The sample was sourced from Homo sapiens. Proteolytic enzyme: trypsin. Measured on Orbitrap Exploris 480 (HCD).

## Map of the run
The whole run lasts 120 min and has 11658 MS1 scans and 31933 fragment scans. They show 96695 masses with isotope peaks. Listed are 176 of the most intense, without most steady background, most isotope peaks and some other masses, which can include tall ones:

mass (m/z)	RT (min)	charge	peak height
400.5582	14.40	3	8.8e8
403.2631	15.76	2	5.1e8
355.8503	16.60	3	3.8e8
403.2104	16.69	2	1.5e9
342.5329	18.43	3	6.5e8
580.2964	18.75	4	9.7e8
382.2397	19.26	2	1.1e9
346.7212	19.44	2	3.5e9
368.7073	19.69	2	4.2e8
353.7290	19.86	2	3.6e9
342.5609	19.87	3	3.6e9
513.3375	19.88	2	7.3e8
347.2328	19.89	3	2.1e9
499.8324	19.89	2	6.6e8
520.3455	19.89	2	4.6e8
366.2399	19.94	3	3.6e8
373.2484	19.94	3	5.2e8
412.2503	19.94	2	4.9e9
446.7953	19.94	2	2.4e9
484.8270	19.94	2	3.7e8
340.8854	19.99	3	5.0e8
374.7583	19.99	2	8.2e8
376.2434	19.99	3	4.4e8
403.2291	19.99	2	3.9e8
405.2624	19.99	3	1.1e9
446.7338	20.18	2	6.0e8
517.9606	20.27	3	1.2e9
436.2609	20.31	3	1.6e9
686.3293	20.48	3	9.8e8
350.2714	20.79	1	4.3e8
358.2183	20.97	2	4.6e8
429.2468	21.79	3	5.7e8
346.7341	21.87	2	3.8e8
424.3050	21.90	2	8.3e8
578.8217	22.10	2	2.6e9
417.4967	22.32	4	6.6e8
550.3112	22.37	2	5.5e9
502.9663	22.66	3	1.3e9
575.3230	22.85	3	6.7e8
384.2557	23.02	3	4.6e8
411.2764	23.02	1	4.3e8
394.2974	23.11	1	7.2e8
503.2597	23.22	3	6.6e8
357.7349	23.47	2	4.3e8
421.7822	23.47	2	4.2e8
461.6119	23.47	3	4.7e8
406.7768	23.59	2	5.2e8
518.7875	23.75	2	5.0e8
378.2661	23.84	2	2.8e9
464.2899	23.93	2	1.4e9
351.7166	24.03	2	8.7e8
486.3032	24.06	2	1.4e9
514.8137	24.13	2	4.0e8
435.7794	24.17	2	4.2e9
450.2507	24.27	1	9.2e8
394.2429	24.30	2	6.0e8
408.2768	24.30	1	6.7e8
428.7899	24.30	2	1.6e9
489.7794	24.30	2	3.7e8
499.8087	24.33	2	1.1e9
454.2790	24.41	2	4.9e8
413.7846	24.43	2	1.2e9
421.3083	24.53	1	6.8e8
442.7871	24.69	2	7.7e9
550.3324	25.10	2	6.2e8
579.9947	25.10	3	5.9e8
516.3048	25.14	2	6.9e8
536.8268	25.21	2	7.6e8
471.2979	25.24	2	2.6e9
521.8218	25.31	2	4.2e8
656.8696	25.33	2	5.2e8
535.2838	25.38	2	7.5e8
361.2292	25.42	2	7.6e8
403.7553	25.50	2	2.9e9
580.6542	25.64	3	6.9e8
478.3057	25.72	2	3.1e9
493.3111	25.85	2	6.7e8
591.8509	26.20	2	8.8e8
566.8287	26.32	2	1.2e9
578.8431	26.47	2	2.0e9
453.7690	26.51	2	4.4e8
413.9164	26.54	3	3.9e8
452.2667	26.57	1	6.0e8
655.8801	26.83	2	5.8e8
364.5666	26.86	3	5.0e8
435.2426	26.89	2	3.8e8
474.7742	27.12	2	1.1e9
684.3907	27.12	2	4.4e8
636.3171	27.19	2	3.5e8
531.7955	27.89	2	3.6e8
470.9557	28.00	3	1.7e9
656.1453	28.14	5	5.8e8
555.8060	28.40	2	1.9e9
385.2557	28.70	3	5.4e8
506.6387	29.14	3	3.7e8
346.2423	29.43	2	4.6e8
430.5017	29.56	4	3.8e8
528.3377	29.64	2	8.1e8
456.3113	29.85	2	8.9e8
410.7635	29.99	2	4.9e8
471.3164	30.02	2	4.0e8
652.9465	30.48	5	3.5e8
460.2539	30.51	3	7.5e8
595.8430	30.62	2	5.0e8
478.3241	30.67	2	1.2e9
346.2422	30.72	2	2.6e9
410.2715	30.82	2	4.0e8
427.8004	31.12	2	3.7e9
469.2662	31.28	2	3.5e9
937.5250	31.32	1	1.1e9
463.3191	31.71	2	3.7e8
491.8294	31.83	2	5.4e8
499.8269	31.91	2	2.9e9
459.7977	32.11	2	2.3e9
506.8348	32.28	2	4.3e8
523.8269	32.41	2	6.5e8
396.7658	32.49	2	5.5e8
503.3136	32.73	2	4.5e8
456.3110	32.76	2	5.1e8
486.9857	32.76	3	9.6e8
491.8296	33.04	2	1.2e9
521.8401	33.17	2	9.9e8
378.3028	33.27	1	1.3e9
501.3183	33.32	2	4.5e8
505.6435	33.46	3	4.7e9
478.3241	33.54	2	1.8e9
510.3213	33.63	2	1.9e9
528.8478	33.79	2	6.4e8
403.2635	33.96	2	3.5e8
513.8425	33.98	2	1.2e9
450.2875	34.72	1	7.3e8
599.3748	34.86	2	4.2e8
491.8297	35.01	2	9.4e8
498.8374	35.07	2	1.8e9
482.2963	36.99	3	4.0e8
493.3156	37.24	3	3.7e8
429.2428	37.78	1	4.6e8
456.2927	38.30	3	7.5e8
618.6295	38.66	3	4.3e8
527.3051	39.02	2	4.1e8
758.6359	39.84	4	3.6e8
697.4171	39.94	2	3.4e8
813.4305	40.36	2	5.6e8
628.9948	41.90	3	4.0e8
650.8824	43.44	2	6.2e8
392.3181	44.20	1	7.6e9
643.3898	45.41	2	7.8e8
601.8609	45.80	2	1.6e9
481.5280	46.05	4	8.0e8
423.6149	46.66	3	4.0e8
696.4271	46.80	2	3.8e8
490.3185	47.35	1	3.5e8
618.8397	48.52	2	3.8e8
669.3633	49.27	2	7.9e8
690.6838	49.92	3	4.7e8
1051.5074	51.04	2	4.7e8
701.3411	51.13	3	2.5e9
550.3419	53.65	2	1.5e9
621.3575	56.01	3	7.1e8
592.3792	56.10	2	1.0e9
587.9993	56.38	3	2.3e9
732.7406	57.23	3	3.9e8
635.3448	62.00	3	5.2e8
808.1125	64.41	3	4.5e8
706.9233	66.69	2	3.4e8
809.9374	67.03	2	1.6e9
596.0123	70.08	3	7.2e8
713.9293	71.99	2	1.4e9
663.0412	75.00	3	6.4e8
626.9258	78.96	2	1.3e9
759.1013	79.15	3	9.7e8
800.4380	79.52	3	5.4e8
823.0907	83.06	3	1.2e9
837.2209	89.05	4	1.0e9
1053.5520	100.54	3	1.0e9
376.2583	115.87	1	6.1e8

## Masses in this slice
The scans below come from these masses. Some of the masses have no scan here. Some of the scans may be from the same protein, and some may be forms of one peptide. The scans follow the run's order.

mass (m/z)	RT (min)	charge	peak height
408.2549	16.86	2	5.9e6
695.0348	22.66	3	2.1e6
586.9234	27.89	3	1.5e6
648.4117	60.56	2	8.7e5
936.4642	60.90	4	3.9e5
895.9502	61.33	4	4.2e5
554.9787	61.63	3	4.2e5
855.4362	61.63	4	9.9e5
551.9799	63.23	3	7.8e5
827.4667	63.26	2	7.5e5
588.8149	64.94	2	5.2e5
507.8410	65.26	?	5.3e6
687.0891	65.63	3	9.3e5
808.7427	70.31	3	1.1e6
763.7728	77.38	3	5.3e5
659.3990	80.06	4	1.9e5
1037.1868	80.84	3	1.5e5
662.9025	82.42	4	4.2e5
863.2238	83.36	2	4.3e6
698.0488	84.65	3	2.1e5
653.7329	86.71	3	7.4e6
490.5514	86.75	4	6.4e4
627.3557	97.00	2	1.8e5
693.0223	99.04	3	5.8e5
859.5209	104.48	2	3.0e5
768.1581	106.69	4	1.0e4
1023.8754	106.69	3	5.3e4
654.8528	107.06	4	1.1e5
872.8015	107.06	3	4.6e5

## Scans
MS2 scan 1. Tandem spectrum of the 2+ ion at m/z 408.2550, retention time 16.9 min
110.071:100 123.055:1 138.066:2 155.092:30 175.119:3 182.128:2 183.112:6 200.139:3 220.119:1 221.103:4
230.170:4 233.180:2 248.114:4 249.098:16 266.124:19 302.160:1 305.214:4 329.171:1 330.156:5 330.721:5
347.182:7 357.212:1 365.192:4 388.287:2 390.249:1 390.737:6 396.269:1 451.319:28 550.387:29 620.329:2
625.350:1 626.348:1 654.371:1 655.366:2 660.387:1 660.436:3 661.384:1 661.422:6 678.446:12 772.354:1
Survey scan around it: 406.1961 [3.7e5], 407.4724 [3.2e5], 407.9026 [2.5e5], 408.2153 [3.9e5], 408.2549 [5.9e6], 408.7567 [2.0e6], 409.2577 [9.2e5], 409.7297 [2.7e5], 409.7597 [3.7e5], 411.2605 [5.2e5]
Call: none found

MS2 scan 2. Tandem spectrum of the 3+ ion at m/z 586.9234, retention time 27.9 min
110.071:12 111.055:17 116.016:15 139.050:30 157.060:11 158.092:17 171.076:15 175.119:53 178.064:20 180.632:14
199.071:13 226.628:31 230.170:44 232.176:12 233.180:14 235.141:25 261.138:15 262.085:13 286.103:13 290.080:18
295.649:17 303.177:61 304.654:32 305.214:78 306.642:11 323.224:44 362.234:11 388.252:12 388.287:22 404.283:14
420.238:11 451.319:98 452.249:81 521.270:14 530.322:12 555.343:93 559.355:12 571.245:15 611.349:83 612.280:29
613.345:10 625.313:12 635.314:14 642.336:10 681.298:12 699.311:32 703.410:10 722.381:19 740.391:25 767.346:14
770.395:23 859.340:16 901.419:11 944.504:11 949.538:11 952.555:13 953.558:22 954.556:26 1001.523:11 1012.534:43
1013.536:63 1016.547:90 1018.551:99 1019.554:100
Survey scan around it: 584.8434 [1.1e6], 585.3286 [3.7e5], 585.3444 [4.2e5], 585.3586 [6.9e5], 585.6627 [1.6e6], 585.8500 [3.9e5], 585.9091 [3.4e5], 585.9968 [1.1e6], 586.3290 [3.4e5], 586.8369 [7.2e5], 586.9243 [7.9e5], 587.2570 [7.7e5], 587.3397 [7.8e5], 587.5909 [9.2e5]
Call: [TMTpro]-M[Oxidation]C[Carbamidomethyl]SC[Carbamidomethyl]C[Carbamidomethyl]EC[Carbamidomethyl]K[TMTpro]
Match confidence: 99%
Source protein: Collagen alpha-1(VI) chain (COL6A1, P12109)
Peak annotations:
m/z 305.214: tag ion
m/z 451.319: y1
m/z 452.249: b1
m/z 611.349: y2
m/z 612.280: b2
m/z 635.314: b3-CH4SO
m/z 681.298: b3-H2O
m/z 699.311: b3
m/z 722.381: y3-H2O
m/z 740.391: y3
m/z 859.340: b4

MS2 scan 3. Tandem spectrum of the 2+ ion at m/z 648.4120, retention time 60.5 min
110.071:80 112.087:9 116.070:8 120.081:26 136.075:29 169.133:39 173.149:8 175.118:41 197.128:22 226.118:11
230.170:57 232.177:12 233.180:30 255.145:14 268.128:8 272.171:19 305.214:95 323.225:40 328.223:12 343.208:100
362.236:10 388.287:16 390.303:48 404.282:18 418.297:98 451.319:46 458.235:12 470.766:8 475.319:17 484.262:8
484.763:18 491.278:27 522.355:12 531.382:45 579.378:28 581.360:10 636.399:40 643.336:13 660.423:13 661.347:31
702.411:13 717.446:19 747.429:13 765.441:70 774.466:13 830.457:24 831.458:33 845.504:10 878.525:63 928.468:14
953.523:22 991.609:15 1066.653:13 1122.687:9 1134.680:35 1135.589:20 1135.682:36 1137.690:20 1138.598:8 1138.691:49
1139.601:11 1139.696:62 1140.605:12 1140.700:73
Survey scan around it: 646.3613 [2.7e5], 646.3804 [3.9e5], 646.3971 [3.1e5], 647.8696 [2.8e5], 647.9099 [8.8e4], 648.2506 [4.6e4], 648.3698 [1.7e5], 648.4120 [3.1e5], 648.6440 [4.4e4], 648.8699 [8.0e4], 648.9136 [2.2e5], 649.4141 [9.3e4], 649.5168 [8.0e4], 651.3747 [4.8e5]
Call: [TMTpro]-ILQ[Deamidated]GGAK[TMTpro]
Match confidence: 99%
Source protein: Stomatin (STOM, P27105)
Peak annotations:
m/z 305.214: tag ion
m/z 390.303: a1
m/z 418.297: b1
m/z 451.319: y1
m/z 522.355: y2
m/z 531.382: b2
m/z 579.378: y3
m/z 636.399: y4
m/z 660.423: b3
m/z 717.446: b4
m/z 765.441: y5
m/z 774.466: b5
m/z 845.504: b6
m/z 878.525: y6

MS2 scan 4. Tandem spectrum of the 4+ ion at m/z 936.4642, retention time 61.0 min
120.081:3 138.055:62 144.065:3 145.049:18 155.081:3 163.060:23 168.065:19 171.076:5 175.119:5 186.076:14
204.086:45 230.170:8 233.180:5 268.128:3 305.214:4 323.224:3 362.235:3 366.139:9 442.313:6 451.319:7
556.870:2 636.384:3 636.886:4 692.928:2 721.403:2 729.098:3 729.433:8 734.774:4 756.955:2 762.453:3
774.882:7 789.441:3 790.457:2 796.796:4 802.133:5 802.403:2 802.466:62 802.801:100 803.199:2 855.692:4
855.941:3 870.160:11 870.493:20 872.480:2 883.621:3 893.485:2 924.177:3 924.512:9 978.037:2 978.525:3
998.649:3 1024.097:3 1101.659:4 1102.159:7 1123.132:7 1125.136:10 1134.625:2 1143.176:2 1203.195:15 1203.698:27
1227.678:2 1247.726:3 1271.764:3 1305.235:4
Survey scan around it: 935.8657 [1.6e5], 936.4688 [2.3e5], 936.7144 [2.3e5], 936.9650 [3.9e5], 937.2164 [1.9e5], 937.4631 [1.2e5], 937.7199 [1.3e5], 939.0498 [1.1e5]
Call: [TMTpro]-N[Glycan:HexNAc2Hex7]VTAQIC[Carbamidomethyl]IDK[TMTpro]K[TMTpro]
Match confidence: 90%
Source protein: Collagen alpha-1(VI) chain (COL6A1, P12109)
Peak annotations:
m/z 138.055: ox HexNAc fragment
m/z 144.065: ox HexNAc fragment
m/z 168.065: ox HexNAc-2H2O
m/z 186.076: ox HexNAc-H2O
m/z 204.086: ox HexNAc
m/z 305.214: tag ion
m/z 366.139: ox HexHexNAc
m/z 442.313: y2(2+)
m/z 451.319: y1
m/z 636.384: y5(2+)
m/z 636.886: y5(2+) iso1
m/z 692.928: y6(2+)
m/z 734.774: Y0(3+)
m/z 756.955: y7(2+)
m/z 802.466: Y1(3+)
m/z 802.801: Y1(3+) iso1
m/z 870.160: Y2(3+)
m/z 870.493: Y2(3+) iso1
m/z 883.621: y2
m/z 924.177: Y3(3+)
m/z 924.512: Y3(3+) iso1
m/z 998.649: y3
m/z 1101.659: Y0(2+)
m/z 1102.159: Y0(2+) iso1
m/z 1203.195: Y1(2+)
m/z 1203.698: Y1(2+) iso1
m/z 1271.764: y5

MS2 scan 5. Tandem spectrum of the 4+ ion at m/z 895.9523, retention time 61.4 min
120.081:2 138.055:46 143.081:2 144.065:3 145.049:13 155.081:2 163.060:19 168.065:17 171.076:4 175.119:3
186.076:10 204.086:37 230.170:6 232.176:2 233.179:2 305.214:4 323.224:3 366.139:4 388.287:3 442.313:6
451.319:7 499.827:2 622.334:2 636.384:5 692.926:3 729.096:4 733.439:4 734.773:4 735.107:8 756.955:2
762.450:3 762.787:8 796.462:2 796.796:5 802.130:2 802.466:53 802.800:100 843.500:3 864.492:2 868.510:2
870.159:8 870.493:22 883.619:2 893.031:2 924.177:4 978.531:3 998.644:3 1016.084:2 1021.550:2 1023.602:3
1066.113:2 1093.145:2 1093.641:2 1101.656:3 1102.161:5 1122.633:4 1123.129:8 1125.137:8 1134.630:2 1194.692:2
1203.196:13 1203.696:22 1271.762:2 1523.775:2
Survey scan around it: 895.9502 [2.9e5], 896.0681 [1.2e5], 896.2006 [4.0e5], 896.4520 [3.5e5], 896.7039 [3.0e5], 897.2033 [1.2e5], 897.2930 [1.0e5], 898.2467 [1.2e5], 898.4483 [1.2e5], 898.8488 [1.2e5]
Call: [TMTpro]-N[Glycan:HexNAc2Hex6]VTAQIC[Carbamidomethyl]IDK[TMTpro]K[TMTpro]
Match confidence: 90%
Source protein: Collagen alpha-1(VI) chain (COL6A1, P12109)
Peak annotations:
m/z 138.055: ox HexNAc fragment
m/z 144.065: ox HexNAc fragment
m/z 168.065: ox HexNAc-2H2O
m/z 186.076: ox HexNAc-H2O
m/z 204.086: ox HexNAc
m/z 305.214: tag ion
m/z 366.139: ox HexHexNAc
m/z 442.313: y2(2+)
m/z 451.319: y1
m/z 499.827: y3(2+)
m/z 636.384: y5(2+)
m/z 692.926: y6(2+)
m/z 734.773: Y0(3+)
m/z 735.107: Y0(3+) iso1
m/z 756.955: y7(2+)
m/z 802.466: Y1(3+)
m/z 802.800: Y1(3+) iso1
m/z 870.159: Y2(3+)
m/z 870.493: Y2(3+) iso1
m/z 883.619: y2
m/z 924.177: Y3(3+)
m/z 998.644: y3
m/z 1101.656: Y0(2+)
m/z 1102.161: Y0(2+) iso1
m/z 1203.196: Y1(2+)
m/z 1203.696: Y1(2+) iso1
m/z 1271.762: y5

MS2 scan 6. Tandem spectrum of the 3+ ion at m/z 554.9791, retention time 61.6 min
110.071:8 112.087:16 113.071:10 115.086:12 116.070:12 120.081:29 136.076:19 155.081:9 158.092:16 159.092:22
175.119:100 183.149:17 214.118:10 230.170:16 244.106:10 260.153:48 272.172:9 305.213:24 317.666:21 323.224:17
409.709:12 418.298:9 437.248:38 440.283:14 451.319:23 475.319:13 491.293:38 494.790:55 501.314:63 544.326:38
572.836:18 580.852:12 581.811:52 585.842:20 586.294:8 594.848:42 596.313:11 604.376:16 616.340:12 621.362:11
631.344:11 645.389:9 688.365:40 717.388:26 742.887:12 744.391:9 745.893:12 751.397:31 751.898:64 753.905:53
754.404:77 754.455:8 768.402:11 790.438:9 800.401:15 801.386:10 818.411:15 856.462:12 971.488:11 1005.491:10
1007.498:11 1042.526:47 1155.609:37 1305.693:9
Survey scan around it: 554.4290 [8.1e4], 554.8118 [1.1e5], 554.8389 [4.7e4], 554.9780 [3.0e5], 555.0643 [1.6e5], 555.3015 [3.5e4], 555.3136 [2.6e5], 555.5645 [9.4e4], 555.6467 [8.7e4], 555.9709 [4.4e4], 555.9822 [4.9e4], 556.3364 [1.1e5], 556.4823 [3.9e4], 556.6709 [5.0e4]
Call: [TMTpro]-WIADRTDVNIR
Match confidence: 99%
Source protein: Dolichyl-diphosphooligosaccharide--protein glycosyltransferase subunit MAGT1 (MAGT1, Q9H0U3)
Peak annotations:
m/z 112.087: Imm-R-NH3
m/z 158.092: y1-NH3
m/z 159.092: Imm-W
m/z 175.119: y1
m/z 305.213: tag ion
m/z 437.248: y7(2+)
m/z 491.293: b1
m/z 501.314: y4
m/z 581.811: b7(2+)
m/z 604.376: b2
m/z 616.340: y5
m/z 631.344: b8(2+)
m/z 688.365: b9(2+)
m/z 717.388: y6
m/z 790.438: b4
m/z 856.462: y7-NH3
m/z 971.488: y8-NH3
m/z 1042.526: y9-NH3
m/z 1155.609: y10-NH3

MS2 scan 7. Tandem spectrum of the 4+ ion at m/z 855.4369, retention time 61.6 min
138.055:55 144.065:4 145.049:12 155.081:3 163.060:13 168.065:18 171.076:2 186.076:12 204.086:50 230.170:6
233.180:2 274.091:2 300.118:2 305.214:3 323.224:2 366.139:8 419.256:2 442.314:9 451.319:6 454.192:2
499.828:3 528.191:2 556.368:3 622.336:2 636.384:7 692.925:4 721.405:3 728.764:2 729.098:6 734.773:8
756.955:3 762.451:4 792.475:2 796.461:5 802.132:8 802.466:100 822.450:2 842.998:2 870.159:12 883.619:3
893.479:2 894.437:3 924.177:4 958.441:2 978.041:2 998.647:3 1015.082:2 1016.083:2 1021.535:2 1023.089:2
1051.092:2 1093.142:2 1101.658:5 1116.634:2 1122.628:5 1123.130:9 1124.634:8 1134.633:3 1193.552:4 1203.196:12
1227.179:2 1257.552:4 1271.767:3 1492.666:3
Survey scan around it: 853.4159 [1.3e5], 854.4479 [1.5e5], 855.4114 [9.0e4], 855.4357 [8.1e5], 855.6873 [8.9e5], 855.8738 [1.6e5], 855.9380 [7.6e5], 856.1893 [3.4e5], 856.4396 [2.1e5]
Call: [TMTpro]-N[Glycan:HexNAc2Hex5]VTAQIC[Carbamidomethyl]IDK[TMTpro]K[TMTpro]
Match confidence: 90%
Source protein: Collagen alpha-1(VI) chain (COL6A1, P12109)
Peak annotations:
m/z 138.055: ox HexNAc fragment
m/z 144.065: ox HexNAc fragment
m/z 168.065: ox HexNAc-2H2O
m/z 186.076: ox HexNAc-H2O
m/z 204.086: ox HexNAc
m/z 305.214: tag ion
m/z 366.139: ox HexHexNAc
m/z 419.256: b1
m/z 442.314: y2(2+)
m/z 451.319: y1
m/z 499.828: y3(2+)
m/z 528.191: ox Hex2HexNAc
m/z 556.368: y4(2+)
m/z 636.384: y5(2+)
m/z 692.925: y6(2+)
m/z 734.773: Y0(3+)
m/z 756.955: y7(2+)
m/z 792.475: y8(2+)
m/z 802.466: Y1(3+)
m/z 842.998: y9(2+)
m/z 870.159: Y2(3+)
m/z 883.619: y2
m/z 924.177: Y3(3+)
m/z 998.647: y3
m/z 1101.658: Y0(2+)
m/z 1203.196: Y1(2+)
m/z 1271.767: y5

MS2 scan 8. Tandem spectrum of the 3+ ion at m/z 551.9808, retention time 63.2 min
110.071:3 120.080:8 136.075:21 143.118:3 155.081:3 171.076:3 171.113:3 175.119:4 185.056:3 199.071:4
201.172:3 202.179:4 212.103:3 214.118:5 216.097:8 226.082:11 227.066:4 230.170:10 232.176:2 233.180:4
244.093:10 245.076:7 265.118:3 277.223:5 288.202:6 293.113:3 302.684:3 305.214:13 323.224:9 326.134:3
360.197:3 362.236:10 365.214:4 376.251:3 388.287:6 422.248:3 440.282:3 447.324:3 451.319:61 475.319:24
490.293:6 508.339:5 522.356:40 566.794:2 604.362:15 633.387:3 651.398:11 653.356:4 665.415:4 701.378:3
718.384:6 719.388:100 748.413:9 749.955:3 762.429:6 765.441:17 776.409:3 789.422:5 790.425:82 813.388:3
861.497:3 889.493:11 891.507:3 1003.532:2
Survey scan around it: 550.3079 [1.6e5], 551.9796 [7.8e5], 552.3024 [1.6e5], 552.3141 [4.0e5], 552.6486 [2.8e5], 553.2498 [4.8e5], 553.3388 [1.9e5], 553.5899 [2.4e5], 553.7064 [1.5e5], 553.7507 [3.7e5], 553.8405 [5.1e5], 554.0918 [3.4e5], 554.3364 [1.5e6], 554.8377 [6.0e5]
Call: [TMTpro]-GLEDAVNEAK[TMTpro]
Match confidence: 99%
Source protein: Collagen alpha-1(VI) chain (COL6A1, P12109)
Peak annotations:
m/z 143.118: int AV-CO
m/z 171.113: int AV
m/z 214.118: int VN
m/z 216.097: int NE-CO
m/z 226.082: int NE-H2O
m/z 227.066: int ED-H2O
m/z 244.093: int NE
m/z 245.076: int ED
m/z 305.214: tag ion
m/z 362.236: b1
m/z 447.324: a2
m/z 451.319: y1
m/z 475.319: b2
m/z 522.356: y2
m/z 604.362: b3
m/z 633.387: y3-H2O
m/z 651.398: y3
m/z 701.378: b4-H2O
m/z 719.388: b4
m/z 748.413: y4-NH3
m/z 762.429: a5
m/z 765.441: y4
m/z 790.425: b5
m/z 861.497: a6
m/z 889.493: b6
m/z 1003.532: b7

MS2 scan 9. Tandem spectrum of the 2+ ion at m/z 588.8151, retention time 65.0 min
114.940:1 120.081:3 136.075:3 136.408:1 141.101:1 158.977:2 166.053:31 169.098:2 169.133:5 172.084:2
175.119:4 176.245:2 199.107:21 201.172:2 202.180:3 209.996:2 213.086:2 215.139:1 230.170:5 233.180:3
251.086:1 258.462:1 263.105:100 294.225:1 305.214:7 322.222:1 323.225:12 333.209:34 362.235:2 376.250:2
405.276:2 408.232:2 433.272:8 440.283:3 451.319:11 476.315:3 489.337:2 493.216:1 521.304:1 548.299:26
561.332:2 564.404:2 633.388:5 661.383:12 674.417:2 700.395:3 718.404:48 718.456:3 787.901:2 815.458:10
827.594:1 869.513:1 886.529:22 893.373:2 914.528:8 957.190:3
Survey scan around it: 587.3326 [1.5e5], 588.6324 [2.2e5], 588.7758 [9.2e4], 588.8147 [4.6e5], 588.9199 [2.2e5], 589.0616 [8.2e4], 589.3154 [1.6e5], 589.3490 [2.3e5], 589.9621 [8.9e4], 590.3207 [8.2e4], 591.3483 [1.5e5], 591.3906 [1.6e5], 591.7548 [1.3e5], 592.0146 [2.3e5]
Call: [TMTpro]-QDLGPVPM[Oxidation]
Match confidence: 99%
Source protein: HLA class II histocompatibility antigen gamma chain (CD74, P04233)
Peak annotations:
m/z 166.053: y1
m/z 199.107: y2-CH4SO
m/z 263.105: y2
m/z 305.214: tag ion
m/z 405.276: a1
m/z 433.272: b1
m/z 548.299: b2
m/z 633.388: a3
m/z 661.383: b3
m/z 700.395: b4-H2O
m/z 718.404: b4
m/z 815.458: b5
m/z 886.529: a6
m/z 914.528: b6

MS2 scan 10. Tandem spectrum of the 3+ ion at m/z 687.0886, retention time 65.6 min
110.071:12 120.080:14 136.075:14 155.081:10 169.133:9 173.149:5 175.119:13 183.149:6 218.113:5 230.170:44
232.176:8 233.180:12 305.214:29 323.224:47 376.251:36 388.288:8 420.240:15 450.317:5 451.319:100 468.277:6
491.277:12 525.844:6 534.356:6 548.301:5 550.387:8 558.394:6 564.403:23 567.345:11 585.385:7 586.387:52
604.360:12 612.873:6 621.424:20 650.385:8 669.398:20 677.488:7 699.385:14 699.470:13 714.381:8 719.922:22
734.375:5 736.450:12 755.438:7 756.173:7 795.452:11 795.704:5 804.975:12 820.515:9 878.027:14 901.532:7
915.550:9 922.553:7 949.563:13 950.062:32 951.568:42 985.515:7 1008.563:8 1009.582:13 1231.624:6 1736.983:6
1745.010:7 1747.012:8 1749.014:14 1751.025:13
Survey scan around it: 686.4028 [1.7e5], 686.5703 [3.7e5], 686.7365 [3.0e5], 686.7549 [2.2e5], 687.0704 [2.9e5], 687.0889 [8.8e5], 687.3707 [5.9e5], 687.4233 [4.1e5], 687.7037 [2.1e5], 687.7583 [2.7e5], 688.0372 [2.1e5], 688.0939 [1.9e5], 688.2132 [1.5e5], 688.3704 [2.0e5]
Call: no peptide assigned

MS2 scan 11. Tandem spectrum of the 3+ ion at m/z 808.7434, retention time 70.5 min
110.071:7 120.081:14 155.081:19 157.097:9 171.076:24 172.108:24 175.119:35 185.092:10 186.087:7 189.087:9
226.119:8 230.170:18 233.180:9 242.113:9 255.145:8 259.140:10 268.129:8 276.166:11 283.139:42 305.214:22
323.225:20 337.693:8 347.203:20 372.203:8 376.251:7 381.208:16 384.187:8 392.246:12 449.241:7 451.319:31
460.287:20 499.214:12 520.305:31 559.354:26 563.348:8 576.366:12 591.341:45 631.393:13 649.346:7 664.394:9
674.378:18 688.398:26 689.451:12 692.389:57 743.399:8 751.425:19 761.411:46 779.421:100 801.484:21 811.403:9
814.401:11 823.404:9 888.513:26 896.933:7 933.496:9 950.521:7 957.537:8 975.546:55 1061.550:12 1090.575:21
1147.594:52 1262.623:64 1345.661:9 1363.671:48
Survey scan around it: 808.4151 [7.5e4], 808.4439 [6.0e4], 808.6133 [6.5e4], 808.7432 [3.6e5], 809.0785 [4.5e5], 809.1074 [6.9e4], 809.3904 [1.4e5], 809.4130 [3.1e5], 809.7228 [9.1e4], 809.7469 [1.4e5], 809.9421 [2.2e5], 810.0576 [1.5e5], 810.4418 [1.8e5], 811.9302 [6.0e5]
Call: [TMTpro]-SQATSPGQTN[Deamidated]GDSSLEVLATR
Match confidence: 99%
Source protein: PDZ and LIM domain protein 2 (PDLIM2, Q96JY6)
Peak annotations:
m/z 155.081: int PG
m/z 157.097: int SP-CO
m/z 171.076: int TS-H2O
m/z 175.119: y1
m/z 185.092: int SP
m/z 186.087: int GQ
m/z 189.087: int TS
m/z 242.113: int SPG
m/z 259.140: y2-NH3
m/z 276.166: y2
m/z 283.139: int PGQ
m/z 305.214: tag ion
m/z 347.203: y3
m/z 384.187: int PGQT
m/z 392.246: b1
m/z 460.287: y4
m/z 499.214: int PGQTN[Deamidated]
m/z 520.305: b2
m/z 559.354: y5
m/z 563.348: a3
m/z 591.341: b3
m/z 664.394: a4
m/z 674.378: b4-H2O
m/z 688.398: y6
m/z 692.389: b4
m/z 751.425: a5
m/z 761.411: b5-H2O
m/z 779.421: b5
m/z 801.484: y7
m/z 814.401: y16-H2O(2+)
m/z 823.404: y16(2+)
m/z 888.513: y8
m/z 933.496: b7
m/z 957.537: y9-H2O
m/z 975.546: y9
m/z 1061.550: b8
m/z 1090.575: y10
m/z 1147.594: y11
m/z 1262.623: y12
m/z 1345.661: y13-H2O
m/z 1363.671: y13

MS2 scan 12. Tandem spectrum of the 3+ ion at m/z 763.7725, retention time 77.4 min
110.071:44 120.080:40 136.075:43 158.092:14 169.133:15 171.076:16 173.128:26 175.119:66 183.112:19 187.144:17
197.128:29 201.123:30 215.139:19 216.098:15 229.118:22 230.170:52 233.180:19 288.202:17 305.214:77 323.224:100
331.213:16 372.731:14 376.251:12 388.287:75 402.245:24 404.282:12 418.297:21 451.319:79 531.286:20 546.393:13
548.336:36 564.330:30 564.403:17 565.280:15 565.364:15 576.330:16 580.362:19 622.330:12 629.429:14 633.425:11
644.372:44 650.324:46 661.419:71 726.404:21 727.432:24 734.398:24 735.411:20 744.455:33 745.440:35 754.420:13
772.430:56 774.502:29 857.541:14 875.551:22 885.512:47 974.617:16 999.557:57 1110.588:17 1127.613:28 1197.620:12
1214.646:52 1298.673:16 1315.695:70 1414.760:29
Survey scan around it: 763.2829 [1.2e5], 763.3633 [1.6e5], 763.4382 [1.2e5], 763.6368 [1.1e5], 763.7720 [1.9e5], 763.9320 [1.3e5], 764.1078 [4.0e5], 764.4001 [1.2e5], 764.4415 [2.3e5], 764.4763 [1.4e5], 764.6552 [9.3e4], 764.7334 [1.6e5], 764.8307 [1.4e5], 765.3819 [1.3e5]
Call: LDK[TMTpro]LTVTSQNLQLENLR
Match confidence: 99%
Source protein: HLA class II histocompatibility antigen gamma chain (CD74, P04233)
Peak annotations:
m/z 158.092: y1-NH3
m/z 175.119: y1
m/z 187.144: int LT-CO
m/z 197.128: int LT-H2O
m/z 201.123: a2
m/z 215.139: int LT
m/z 216.098: int SQ
m/z 229.118: b2
m/z 288.202: y2
m/z 305.214: tag ion
m/z 331.213: b3(2+)
m/z 402.245: y3
m/z 531.286: y4
m/z 546.393: int K[TMTpro]L
m/z 548.336: int DK[TMTpro]
m/z 633.425: a3
m/z 644.372: y5
m/z 661.419: b3
m/z 754.420: y6-H2O
m/z 772.430: y6
m/z 774.502: b4
m/z 857.541: b5-H2O
m/z 875.551: b5
m/z 885.512: y7
m/z 974.617: b6
m/z 999.557: y8
m/z 1110.588: y9-NH3
m/z 1127.613: y9
m/z 1197.620: y10-NH3
m/z 1214.646: y10
m/z 1298.673: y11-NH3
m/z 1315.695: y11
m/z 1414.760: y12

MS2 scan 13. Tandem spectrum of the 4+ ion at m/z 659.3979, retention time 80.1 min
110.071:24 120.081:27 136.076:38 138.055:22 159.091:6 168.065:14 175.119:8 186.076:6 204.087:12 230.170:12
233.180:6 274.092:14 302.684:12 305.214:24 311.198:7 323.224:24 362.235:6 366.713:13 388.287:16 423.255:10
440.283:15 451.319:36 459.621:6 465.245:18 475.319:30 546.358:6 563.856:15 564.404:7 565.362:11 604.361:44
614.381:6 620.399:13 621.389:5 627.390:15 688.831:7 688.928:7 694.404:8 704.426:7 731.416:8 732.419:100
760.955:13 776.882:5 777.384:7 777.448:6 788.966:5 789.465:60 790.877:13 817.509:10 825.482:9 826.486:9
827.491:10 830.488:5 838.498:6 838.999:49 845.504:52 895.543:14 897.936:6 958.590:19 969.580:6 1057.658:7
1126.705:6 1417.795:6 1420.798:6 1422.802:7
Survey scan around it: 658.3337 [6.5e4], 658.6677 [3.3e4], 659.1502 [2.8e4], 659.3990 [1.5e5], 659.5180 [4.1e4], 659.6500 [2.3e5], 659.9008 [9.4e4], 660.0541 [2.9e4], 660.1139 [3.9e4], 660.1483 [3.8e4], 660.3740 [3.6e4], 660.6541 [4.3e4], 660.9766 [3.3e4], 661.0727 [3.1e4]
Call: [TMTpro]-GLEQLLVGGSHLK[TMTpro]ENK[TMTpro]
Match confidence: 99%
Source protein: Collagen alpha-1(VI) chain (COL6A1, P12109)
Peak annotations:
m/z 110.071: Imm-H
m/z 305.214: tag ion
m/z 362.235: b1
m/z 451.319: y1
m/z 459.621: y6(3+)
m/z 475.319: b2
m/z 563.856: y4(2+)
m/z 565.362: y2
m/z 604.361: b3
m/z 620.399: y5(2+)
m/z 688.928: y6(2+)
m/z 694.404: y3
m/z 704.426: a4
m/z 732.419: b4
m/z 760.955: y8(2+)
m/z 789.465: y9(2+)
m/z 817.509: a5
m/z 827.491: b5-H2O
m/z 830.488: y10-NH3(2+)
m/z 838.999: y10(2+)
m/z 845.504: b5
m/z 895.543: y11(2+)
m/z 958.590: b6
m/z 1057.658: b7
m/z 1126.705: y4

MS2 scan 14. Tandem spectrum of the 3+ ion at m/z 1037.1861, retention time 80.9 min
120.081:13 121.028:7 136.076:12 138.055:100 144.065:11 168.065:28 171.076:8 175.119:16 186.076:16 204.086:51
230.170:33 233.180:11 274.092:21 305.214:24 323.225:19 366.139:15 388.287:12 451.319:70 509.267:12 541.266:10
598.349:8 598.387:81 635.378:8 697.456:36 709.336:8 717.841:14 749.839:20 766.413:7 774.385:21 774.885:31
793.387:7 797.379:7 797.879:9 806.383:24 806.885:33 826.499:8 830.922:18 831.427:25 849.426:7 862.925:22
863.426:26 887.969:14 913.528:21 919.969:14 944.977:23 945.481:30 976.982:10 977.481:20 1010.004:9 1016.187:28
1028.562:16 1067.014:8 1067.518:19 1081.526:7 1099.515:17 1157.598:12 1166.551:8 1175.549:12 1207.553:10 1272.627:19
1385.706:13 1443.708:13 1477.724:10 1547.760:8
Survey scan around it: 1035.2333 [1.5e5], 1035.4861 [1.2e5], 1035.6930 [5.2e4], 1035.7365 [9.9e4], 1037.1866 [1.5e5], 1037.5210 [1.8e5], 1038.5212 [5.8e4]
Call: [TMTpro]-SSRPSM[Oxidation]DSEGGSLLLDEDSEVFK[TMTpro]
Match confidence: 99%
Source protein: PDZ and LIM domain protein 2 (PDLIM2, Q96JY6)
Peak annotations:
m/z 120.081: Imm-F
m/z 305.214: tag ion
m/z 451.319: y1
m/z 541.266: b7(2+)
m/z 598.387: y2
m/z 635.378: b3
m/z 697.456: y3
m/z 749.839: b12(2+)
m/z 797.379: b13-H2O(2+)
m/z 797.879: b13-H2O(2+) iso1
m/z 806.383: b13(2+)
m/z 806.885: b13(2+) iso1
m/z 826.499: y4
m/z 862.925: b14(2+)
m/z 863.426: b14(2+) iso1
m/z 913.528: y5
m/z 976.982: b16(2+)
m/z 977.481: b16(2+) iso1
m/z 1028.562: y6
m/z 1081.526: b7
m/z 1157.598: y7
m/z 1272.627: y8
m/z 1385.706: y9
m/z 1547.760: b13-CH4SO

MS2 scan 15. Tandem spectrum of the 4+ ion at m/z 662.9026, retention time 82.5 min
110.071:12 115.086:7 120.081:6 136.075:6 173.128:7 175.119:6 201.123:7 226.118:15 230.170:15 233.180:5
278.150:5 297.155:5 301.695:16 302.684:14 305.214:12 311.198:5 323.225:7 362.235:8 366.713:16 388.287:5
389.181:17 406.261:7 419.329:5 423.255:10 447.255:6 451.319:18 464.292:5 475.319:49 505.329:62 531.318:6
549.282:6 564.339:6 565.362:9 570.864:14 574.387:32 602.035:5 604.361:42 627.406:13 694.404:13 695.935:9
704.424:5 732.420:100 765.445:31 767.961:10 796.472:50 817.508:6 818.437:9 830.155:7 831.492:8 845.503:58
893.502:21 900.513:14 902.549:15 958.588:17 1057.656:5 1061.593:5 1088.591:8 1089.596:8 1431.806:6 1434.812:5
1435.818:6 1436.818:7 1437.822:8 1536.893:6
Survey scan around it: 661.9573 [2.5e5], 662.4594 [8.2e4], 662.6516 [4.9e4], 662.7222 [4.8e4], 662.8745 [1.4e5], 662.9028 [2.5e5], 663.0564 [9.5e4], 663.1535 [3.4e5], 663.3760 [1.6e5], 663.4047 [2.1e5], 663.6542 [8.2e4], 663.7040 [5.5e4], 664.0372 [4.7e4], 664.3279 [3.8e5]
Compared with scan 13, the neutral mass is about 14.02 Da heavier. Recurring here: scan 13's b2, b3, b4, b5, b6, b7, y1 and y2. Shifted by that mass, divided by the ion's charge: scan 13's y4(2+) to 570.864, y5(2+) to 627.406, y6(2+) to 695.935, y6(3+) to 464.292, y8(2+) to 767.961.
Call: [TMTpro]-GLEQLLVGGSHLK[TMTpro]E[Methyl]NK[TMTpro]
Match confidence: 85%
Source protein: Collagen alpha-1(VI) chain (COL6A1, P12109)
Peak annotations:
m/z 110.071: Imm-H
m/z 305.214: tag ion
m/z 362.235: b1
m/z 451.319: y1
m/z 464.292: y6(3+)
m/z 475.319: b2
m/z 531.318: y9(3+)
m/z 564.339: y10(3+)
m/z 565.362: y2
m/z 570.864: y4(2+)
m/z 602.035: y11(3+)
m/z 604.361: b3
m/z 627.406: y5(2+)
m/z 695.935: y6(2+)
m/z 704.424: a4
m/z 732.420: b4
m/z 767.961: y8(2+)
m/z 796.472: y9(2+)
m/z 817.508: a5
m/z 845.503: b5
m/z 902.549: y11(2+)
m/z 958.588: b6
m/z 1057.656: b7

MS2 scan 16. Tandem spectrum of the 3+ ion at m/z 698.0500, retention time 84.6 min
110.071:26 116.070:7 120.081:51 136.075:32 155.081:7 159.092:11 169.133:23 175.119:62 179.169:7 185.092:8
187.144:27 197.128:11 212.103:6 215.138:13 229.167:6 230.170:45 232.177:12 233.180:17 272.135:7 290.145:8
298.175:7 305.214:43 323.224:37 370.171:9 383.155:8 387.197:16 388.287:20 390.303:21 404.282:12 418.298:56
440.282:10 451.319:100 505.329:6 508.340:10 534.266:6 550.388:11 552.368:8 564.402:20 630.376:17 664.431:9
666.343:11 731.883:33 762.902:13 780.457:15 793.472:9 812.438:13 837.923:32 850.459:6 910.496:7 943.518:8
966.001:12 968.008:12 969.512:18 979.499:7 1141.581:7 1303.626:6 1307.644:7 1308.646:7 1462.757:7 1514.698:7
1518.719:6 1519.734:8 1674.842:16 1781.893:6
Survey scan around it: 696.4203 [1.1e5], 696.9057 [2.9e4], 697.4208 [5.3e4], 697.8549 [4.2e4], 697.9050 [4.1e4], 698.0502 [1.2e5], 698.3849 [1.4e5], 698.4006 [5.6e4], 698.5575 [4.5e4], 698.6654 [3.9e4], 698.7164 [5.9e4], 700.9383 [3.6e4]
Call: [TMTpro]-LPDGYEFK[TMTpro]FPN[Deamidated]R
Match confidence: 98%
Source protein: Galectin-1 (LGALS1, P09382)
Peak annotations:
m/z 120.081: Imm-F
m/z 136.075: Imm-Y
m/z 175.119: y1
m/z 272.135: y2-H2O
m/z 290.145: y2
m/z 305.214: tag ion
m/z 370.171: y3-NH3
m/z 387.197: y3
m/z 390.303: a1
m/z 418.298: b1
m/z 534.266: y4
m/z 630.376: b3
m/z 731.883: y9(2+)
m/z 837.923: y11(2+)
m/z 850.459: b5
m/z 979.499: b6
m/z 1462.757: y9
m/z 1674.842: y11

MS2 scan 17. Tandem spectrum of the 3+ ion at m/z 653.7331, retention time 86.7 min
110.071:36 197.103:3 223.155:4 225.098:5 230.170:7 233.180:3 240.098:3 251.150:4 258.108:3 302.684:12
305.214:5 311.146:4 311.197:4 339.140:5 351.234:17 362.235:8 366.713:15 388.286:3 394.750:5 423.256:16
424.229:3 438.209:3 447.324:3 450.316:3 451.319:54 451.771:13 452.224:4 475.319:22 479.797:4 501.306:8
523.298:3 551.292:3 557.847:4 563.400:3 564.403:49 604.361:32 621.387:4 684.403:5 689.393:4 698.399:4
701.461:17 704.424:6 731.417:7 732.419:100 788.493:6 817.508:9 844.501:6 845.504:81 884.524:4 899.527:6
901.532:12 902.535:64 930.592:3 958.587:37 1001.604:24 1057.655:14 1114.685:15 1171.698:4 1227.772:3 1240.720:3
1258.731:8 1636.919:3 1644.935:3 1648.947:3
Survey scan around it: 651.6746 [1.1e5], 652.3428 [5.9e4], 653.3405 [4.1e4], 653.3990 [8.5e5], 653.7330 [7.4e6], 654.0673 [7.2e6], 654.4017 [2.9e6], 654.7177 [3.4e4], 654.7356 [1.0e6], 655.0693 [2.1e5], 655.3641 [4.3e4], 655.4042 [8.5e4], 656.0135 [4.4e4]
Relative to scan 13, the neutral mass is about 675.39 Da lighter. The peaks in common include scan 13's b1, b2, b3, b4, b5, b6, b7 and y1. Shifted by that mass, divided by the ion's charge: that scan's y6(2+) to 351.234 (y3(2+) here), y9(2+) to 451.771 (y6(2+) here), y10(2+) to 501.306 (y7(2+) here), y11(2+) to 557.847 (y8(2+) here).
Call: [TMTpro]-GLEQLLVGGSHLK[TMTpro]
Match confidence: 99%
Source protein: Collagen alpha-1(VI) chain (COL6A1, P12109)
Peak annotations:
m/z 110.071: Imm-H
m/z 197.103: int SH-CO
m/z 223.155: int HL-CO
m/z 225.098: int SH
m/z 240.098: int EQ-H2O
m/z 251.150: int HL
m/z 258.108: int EQ
m/z 305.214: tag ion
m/z 339.140: int GGSH
m/z 351.234: y3(2+)
m/z 362.235: b1
m/z 394.750: y4(2+)
m/z 447.324: a2
m/z 451.319: y1
m/z 451.771: y6(2+)
m/z 475.319: b2
m/z 501.306: y7(2+)
m/z 557.847: y8(2+)
m/z 564.403: y2
m/z 604.361: b3
m/z 689.393: b11-H2O(2+)
m/z 698.399: b11(2+)
m/z 701.461: y3
m/z 704.424: a4
m/z 732.419: b4
m/z 788.493: y4
m/z 817.508: a5
m/z 845.504: b5
m/z 884.524: y6-H2O
m/z 902.535: y6
m/z 930.592: a6
m/z 958.587: b6
m/z 1001.604: y7
m/z 1057.655: b7
m/z 1114.685: b8
m/z 1171.698: b9
m/z 1227.772: y9
m/z 1240.720: b10-H2O
m/z 1258.731: b10

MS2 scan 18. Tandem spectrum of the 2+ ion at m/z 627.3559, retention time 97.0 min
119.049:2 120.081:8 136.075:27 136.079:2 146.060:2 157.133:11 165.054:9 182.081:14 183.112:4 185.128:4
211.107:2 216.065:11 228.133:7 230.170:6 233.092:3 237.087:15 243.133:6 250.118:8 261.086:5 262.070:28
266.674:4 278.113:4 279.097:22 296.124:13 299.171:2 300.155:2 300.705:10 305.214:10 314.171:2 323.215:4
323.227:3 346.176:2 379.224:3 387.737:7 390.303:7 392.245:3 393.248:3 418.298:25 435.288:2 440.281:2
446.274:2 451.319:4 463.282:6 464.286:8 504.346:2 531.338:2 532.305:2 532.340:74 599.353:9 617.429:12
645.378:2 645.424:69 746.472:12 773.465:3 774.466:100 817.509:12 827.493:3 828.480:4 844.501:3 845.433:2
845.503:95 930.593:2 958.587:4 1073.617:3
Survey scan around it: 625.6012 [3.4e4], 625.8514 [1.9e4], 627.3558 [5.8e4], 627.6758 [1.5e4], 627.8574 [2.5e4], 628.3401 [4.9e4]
Call: [TMTpro]-LNLEAINY
Match confidence: 99%
Source protein: Galectin-1 (LGALS1, P09382)
Peak annotations:
m/z 136.075: Imm-Y
m/z 157.133: int AI-CO
m/z 182.081: y1
m/z 185.128: int AI
m/z 228.133: int NL
m/z 243.133: int LE
m/z 278.113: y2-H2O
m/z 279.097: y2-NH3
m/z 296.124: y2
m/z 299.171: int AIN
m/z 305.214: tag ion
m/z 314.171: int LEA
m/z 390.303: a1
m/z 418.298: b1
m/z 504.346: a2
m/z 532.340: b2
m/z 617.429: a3
m/z 645.424: b3
m/z 746.472: a4
m/z 774.466: b4
m/z 817.509: a5
m/z 827.493: b5-H2O
m/z 828.480: b5-NH3
m/z 845.503: b5
m/z 930.593: a6
m/z 958.587: b6

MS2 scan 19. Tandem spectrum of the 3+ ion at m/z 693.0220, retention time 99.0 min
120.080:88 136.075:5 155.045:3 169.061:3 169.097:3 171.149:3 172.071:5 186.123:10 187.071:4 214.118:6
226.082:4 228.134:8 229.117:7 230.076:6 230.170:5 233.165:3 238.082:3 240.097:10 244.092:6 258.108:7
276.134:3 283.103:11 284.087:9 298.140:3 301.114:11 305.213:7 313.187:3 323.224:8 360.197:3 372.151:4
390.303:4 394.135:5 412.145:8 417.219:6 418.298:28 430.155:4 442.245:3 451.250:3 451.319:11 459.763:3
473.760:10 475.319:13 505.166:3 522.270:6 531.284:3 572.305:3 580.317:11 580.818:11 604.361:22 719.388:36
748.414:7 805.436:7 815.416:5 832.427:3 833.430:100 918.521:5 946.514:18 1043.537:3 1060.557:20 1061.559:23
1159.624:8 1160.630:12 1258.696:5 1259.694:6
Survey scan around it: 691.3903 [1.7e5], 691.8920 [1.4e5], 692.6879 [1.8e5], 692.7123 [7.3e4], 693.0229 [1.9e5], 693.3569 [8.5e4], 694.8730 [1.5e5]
Call: not identified

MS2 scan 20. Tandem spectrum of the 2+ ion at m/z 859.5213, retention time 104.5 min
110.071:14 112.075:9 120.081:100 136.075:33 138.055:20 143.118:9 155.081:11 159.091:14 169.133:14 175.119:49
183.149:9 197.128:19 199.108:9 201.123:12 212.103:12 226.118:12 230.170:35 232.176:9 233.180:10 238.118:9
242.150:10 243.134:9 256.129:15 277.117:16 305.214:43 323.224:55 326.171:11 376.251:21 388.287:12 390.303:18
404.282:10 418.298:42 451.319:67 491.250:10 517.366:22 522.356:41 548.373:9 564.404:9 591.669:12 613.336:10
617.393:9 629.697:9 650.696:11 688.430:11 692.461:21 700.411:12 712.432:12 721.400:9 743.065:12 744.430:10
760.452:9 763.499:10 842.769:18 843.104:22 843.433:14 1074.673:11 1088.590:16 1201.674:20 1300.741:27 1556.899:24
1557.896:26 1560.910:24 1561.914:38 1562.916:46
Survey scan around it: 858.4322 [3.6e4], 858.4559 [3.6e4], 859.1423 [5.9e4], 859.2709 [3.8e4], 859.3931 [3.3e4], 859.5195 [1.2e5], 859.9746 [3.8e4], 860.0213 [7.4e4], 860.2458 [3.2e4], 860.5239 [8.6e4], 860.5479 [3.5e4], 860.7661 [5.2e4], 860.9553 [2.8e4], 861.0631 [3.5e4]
Call: [TMTpro]-IVLTTLEIIQDR
Match confidence: 90%
Source protein: Exostosin-1 (EXT1, Q16394)
Peak annotations:
m/z 175.119: y1
m/z 305.214: tag ion
m/z 390.303: a1
m/z 418.298: b1
m/z 517.366: b2
m/z 1074.673: b7
m/z 1088.590: y9
m/z 1201.674: y10
m/z 1300.741: y11

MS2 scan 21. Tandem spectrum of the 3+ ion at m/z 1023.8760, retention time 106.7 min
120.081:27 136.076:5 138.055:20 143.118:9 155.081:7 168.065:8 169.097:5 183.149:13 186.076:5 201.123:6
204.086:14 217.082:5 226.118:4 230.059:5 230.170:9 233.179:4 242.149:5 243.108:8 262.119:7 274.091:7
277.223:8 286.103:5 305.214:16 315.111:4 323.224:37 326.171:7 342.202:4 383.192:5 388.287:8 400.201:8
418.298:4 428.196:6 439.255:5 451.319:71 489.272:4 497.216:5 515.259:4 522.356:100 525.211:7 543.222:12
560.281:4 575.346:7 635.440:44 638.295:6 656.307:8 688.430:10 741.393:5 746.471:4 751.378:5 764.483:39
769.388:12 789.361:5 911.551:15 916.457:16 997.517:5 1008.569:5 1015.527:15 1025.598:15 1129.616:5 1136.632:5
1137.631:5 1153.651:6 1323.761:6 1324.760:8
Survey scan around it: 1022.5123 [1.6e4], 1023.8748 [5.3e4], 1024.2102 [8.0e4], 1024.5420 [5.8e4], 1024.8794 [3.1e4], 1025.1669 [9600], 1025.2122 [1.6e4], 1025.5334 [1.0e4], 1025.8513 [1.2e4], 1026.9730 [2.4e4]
Call: C[Carbamidomethyl]GPIDLLFVLDSSESIGLQNFEIAK[TMTpro]
Match confidence: 99%
Source protein: Collagen alpha-1(VI) chain (COL6A1, P12109)
Peak annotations:
m/z 120.081: Imm-F
m/z 155.081: int GP
m/z 201.123: int SI
m/z 217.082: int SE
m/z 242.149: int LQ
m/z 243.108: int QN
m/z 262.119: int NF
m/z 305.214: tag ion
m/z 315.111: b3
m/z 326.171: int PID
m/z 342.202: int IDL
m/z 383.192: int GPID
m/z 400.201: a4
m/z 428.196: b4
m/z 439.255: int PIDL
m/z 451.319: y1
m/z 489.272: int DLLF
m/z 522.356: y2
m/z 525.211: b5-H2O
m/z 543.222: b5
m/z 635.440: y3
m/z 638.295: b6-H2O
m/z 656.307: b6
m/z 741.393: a7
m/z 746.471: y4-H2O
m/z 751.378: b7-H2O
m/z 764.483: y4
m/z 769.388: b7
m/z 911.551: y5
m/z 916.457: b8
m/z 997.517: b9-H2O
m/z 1008.569: y6-NH3
m/z 1015.527: b9
m/z 1025.598: y6
m/z 1136.632: y7-NH3
m/z 1137.631: y7-NH3 iso1
m/z 1153.651: y7
m/z 1323.761: y9
m/z 1324.760: y9 iso1

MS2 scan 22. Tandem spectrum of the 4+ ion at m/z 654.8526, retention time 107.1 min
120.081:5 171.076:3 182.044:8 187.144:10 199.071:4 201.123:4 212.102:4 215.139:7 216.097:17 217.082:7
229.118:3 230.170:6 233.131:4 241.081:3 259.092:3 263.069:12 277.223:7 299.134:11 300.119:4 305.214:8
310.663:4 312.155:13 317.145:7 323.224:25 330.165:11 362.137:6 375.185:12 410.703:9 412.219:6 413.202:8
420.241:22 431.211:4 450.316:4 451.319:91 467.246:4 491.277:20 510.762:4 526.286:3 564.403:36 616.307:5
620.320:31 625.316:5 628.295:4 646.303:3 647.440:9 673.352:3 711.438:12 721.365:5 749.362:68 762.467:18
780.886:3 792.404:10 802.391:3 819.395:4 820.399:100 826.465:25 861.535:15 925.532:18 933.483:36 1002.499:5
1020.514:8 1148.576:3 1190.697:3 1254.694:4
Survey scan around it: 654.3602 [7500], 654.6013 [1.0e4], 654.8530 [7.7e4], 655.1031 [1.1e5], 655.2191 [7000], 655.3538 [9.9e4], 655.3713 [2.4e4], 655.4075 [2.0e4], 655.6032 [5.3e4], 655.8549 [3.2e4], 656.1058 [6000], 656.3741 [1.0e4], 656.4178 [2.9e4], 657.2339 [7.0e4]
Call: [TMTpro]-DAEEAISQTIDTIVDM[Oxidation]IK[TMTpro]
Match confidence: 99%
Source protein: Collagen alpha-1(VI) chain (COL6A1, P12109)
Peak annotations:
m/z 187.144: int TI-CO
m/z 199.071: int DT-H2O
m/z 201.123: int IS
m/z 215.139: int TI
m/z 216.097: int SQ
m/z 217.082: int DT
m/z 229.118: int ID
m/z 241.081: int EE-H2O
m/z 259.092: int EE
m/z 263.069: int DM[Oxidation]
m/z 299.134: int SQT-H2O
m/z 305.214: tag ion
m/z 312.155: int TID-H2O
m/z 317.145: int SQT
m/z 330.165: int TID
m/z 362.137: int VDM[Oxidation]
m/z 420.241: b1
m/z 431.211: int TIDT
m/z 451.319: y1
m/z 491.277: b2
m/z 564.403: y2
m/z 620.320: b3
m/z 647.440: y3-CH4SO
m/z 711.438: y3
m/z 721.365: a4
m/z 749.362: b4
m/z 762.467: y4-CH4SO
m/z 792.404: a5
m/z 802.391: b5-H2O
m/z 820.399: b5
m/z 826.465: y4
m/z 861.535: y5-CH4SO
m/z 925.532: y5
m/z 933.483: b6
m/z 1002.499: b7-H2O
m/z 1020.514: b7
m/z 1148.576: b8
m/z 1190.697: y8-CH4SO
m/z 1254.694: y8

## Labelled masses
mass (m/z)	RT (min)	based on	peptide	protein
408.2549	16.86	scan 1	no label	-
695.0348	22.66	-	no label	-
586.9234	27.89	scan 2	[TMTpro]-M[Oxidation]C[Carbamidomethyl]SC[Carbamidomethyl]C[Carbamidomethyl]EC[Carbamidomethyl]K[TMTpro]	COL6A1
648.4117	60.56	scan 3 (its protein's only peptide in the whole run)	[TMTpro]-ILQ[Deamidated]GGAK[TMTpro]	STOM (rests on one peptide)
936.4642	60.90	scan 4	[TMTpro]-N[Glycan:HexNAc2Hex7]VTAQIC[Carbamidomethyl]IDK[TMTpro]K[TMTpro]	COL6A1
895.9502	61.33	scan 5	[TMTpro]-N[Glycan:HexNAc2Hex6]VTAQIC[Carbamidomethyl]IDK[TMTpro]K[TMTpro]	COL6A1
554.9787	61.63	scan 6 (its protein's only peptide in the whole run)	[TMTpro]-WIADRTDVNIR	MAGT1 (rests on one peptide)
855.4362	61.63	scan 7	[TMTpro]-N[Glycan:HexNAc2Hex5]VTAQIC[Carbamidomethyl]IDK[TMTpro]K[TMTpro]	COL6A1
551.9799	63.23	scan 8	[TMTpro]-GLEDAVNEAK[TMTpro]	COL6A1
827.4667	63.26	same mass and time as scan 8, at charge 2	[TMTpro]-GLEDAVNEAK[TMTpro]	COL6A1
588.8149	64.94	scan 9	[TMTpro]-QDLGPVPM[Oxidation]	CD74
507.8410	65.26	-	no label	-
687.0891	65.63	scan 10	no label	-
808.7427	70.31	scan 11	[TMTpro]-SQATSPGQTN[Deamidated]GDSSLEVLATR	PDLIM2
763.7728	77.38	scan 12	LDK[TMTpro]LTVTSQNLQLENLR	CD74
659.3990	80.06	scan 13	[TMTpro]-GLEQLLVGGSHLK[TMTpro]ENK[TMTpro]	COL6A1
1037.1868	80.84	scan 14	[TMTpro]-SSRPSM[Oxidation]DSEGGSLLLDEDSEVFK[TMTpro]	PDLIM2
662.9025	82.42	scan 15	[TMTpro]-GLEQLLVGGSHLK[TMTpro]E[Methyl]NK[TMTpro]	COL6A1
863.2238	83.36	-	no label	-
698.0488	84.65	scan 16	[TMTpro]-LPDGYEFK[TMTpro]FPN[Deamidated]R	LGALS1
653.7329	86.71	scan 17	[TMTpro]-GLEQLLVGGSHLK[TMTpro]	COL6A1
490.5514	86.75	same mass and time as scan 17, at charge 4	[TMTpro]-GLEQLLVGGSHLK[TMTpro]	COL6A1
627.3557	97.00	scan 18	[TMTpro]-LNLEAINY	LGALS1
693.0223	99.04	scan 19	no label	-
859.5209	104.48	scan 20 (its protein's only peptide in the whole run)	[TMTpro]-IVLTTLEIIQDR	EXT1 (rests on one peptide)
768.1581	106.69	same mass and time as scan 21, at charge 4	C[Carbamidomethyl]GPIDLLFVLDSSESIGLQNFEIAK[TMTpro]	COL6A1
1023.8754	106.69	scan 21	C[Carbamidomethyl]GPIDLLFVLDSSESIGLQNFEIAK[TMTpro]	COL6A1
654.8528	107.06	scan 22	[TMTpro]-DAEEAISQTIDTIVDM[Oxidation]IK[TMTpro]	COL6A1
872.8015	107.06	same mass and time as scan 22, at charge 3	[TMTpro]-DAEEAISQTIDTIVDM[Oxidation]IK[TMTpro]	COL6A1

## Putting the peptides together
- Scans 2, 4, 5, 7, 8, 13, 15, 17, 21 and 22: 7 peptides of Collagen alpha-1(VI) chain (COL6A1, P12109). These scans cover residues 136-151, 171-180, 223-240, 603-635 and 804-814 of its 1028 residues.
- Scans 9 and 12: 2 peptides of HLA class II histocompatibility antigen gamma chain (CD74, P04233). These scans cover residues 78-94 and 289-296 of its 296 residues.
- Scans 11 and 14: 2 peptides of PDZ and LIM domain protein 2 (PDLIM2, Q96JY6). These scans cover residues 83-103 and 202-224 of its 352 residues.
- Scans 16 and 18: 2 peptides of Galectin-1 (LGALS1, P09382). These scans cover residues 101-120 of its 135 residues.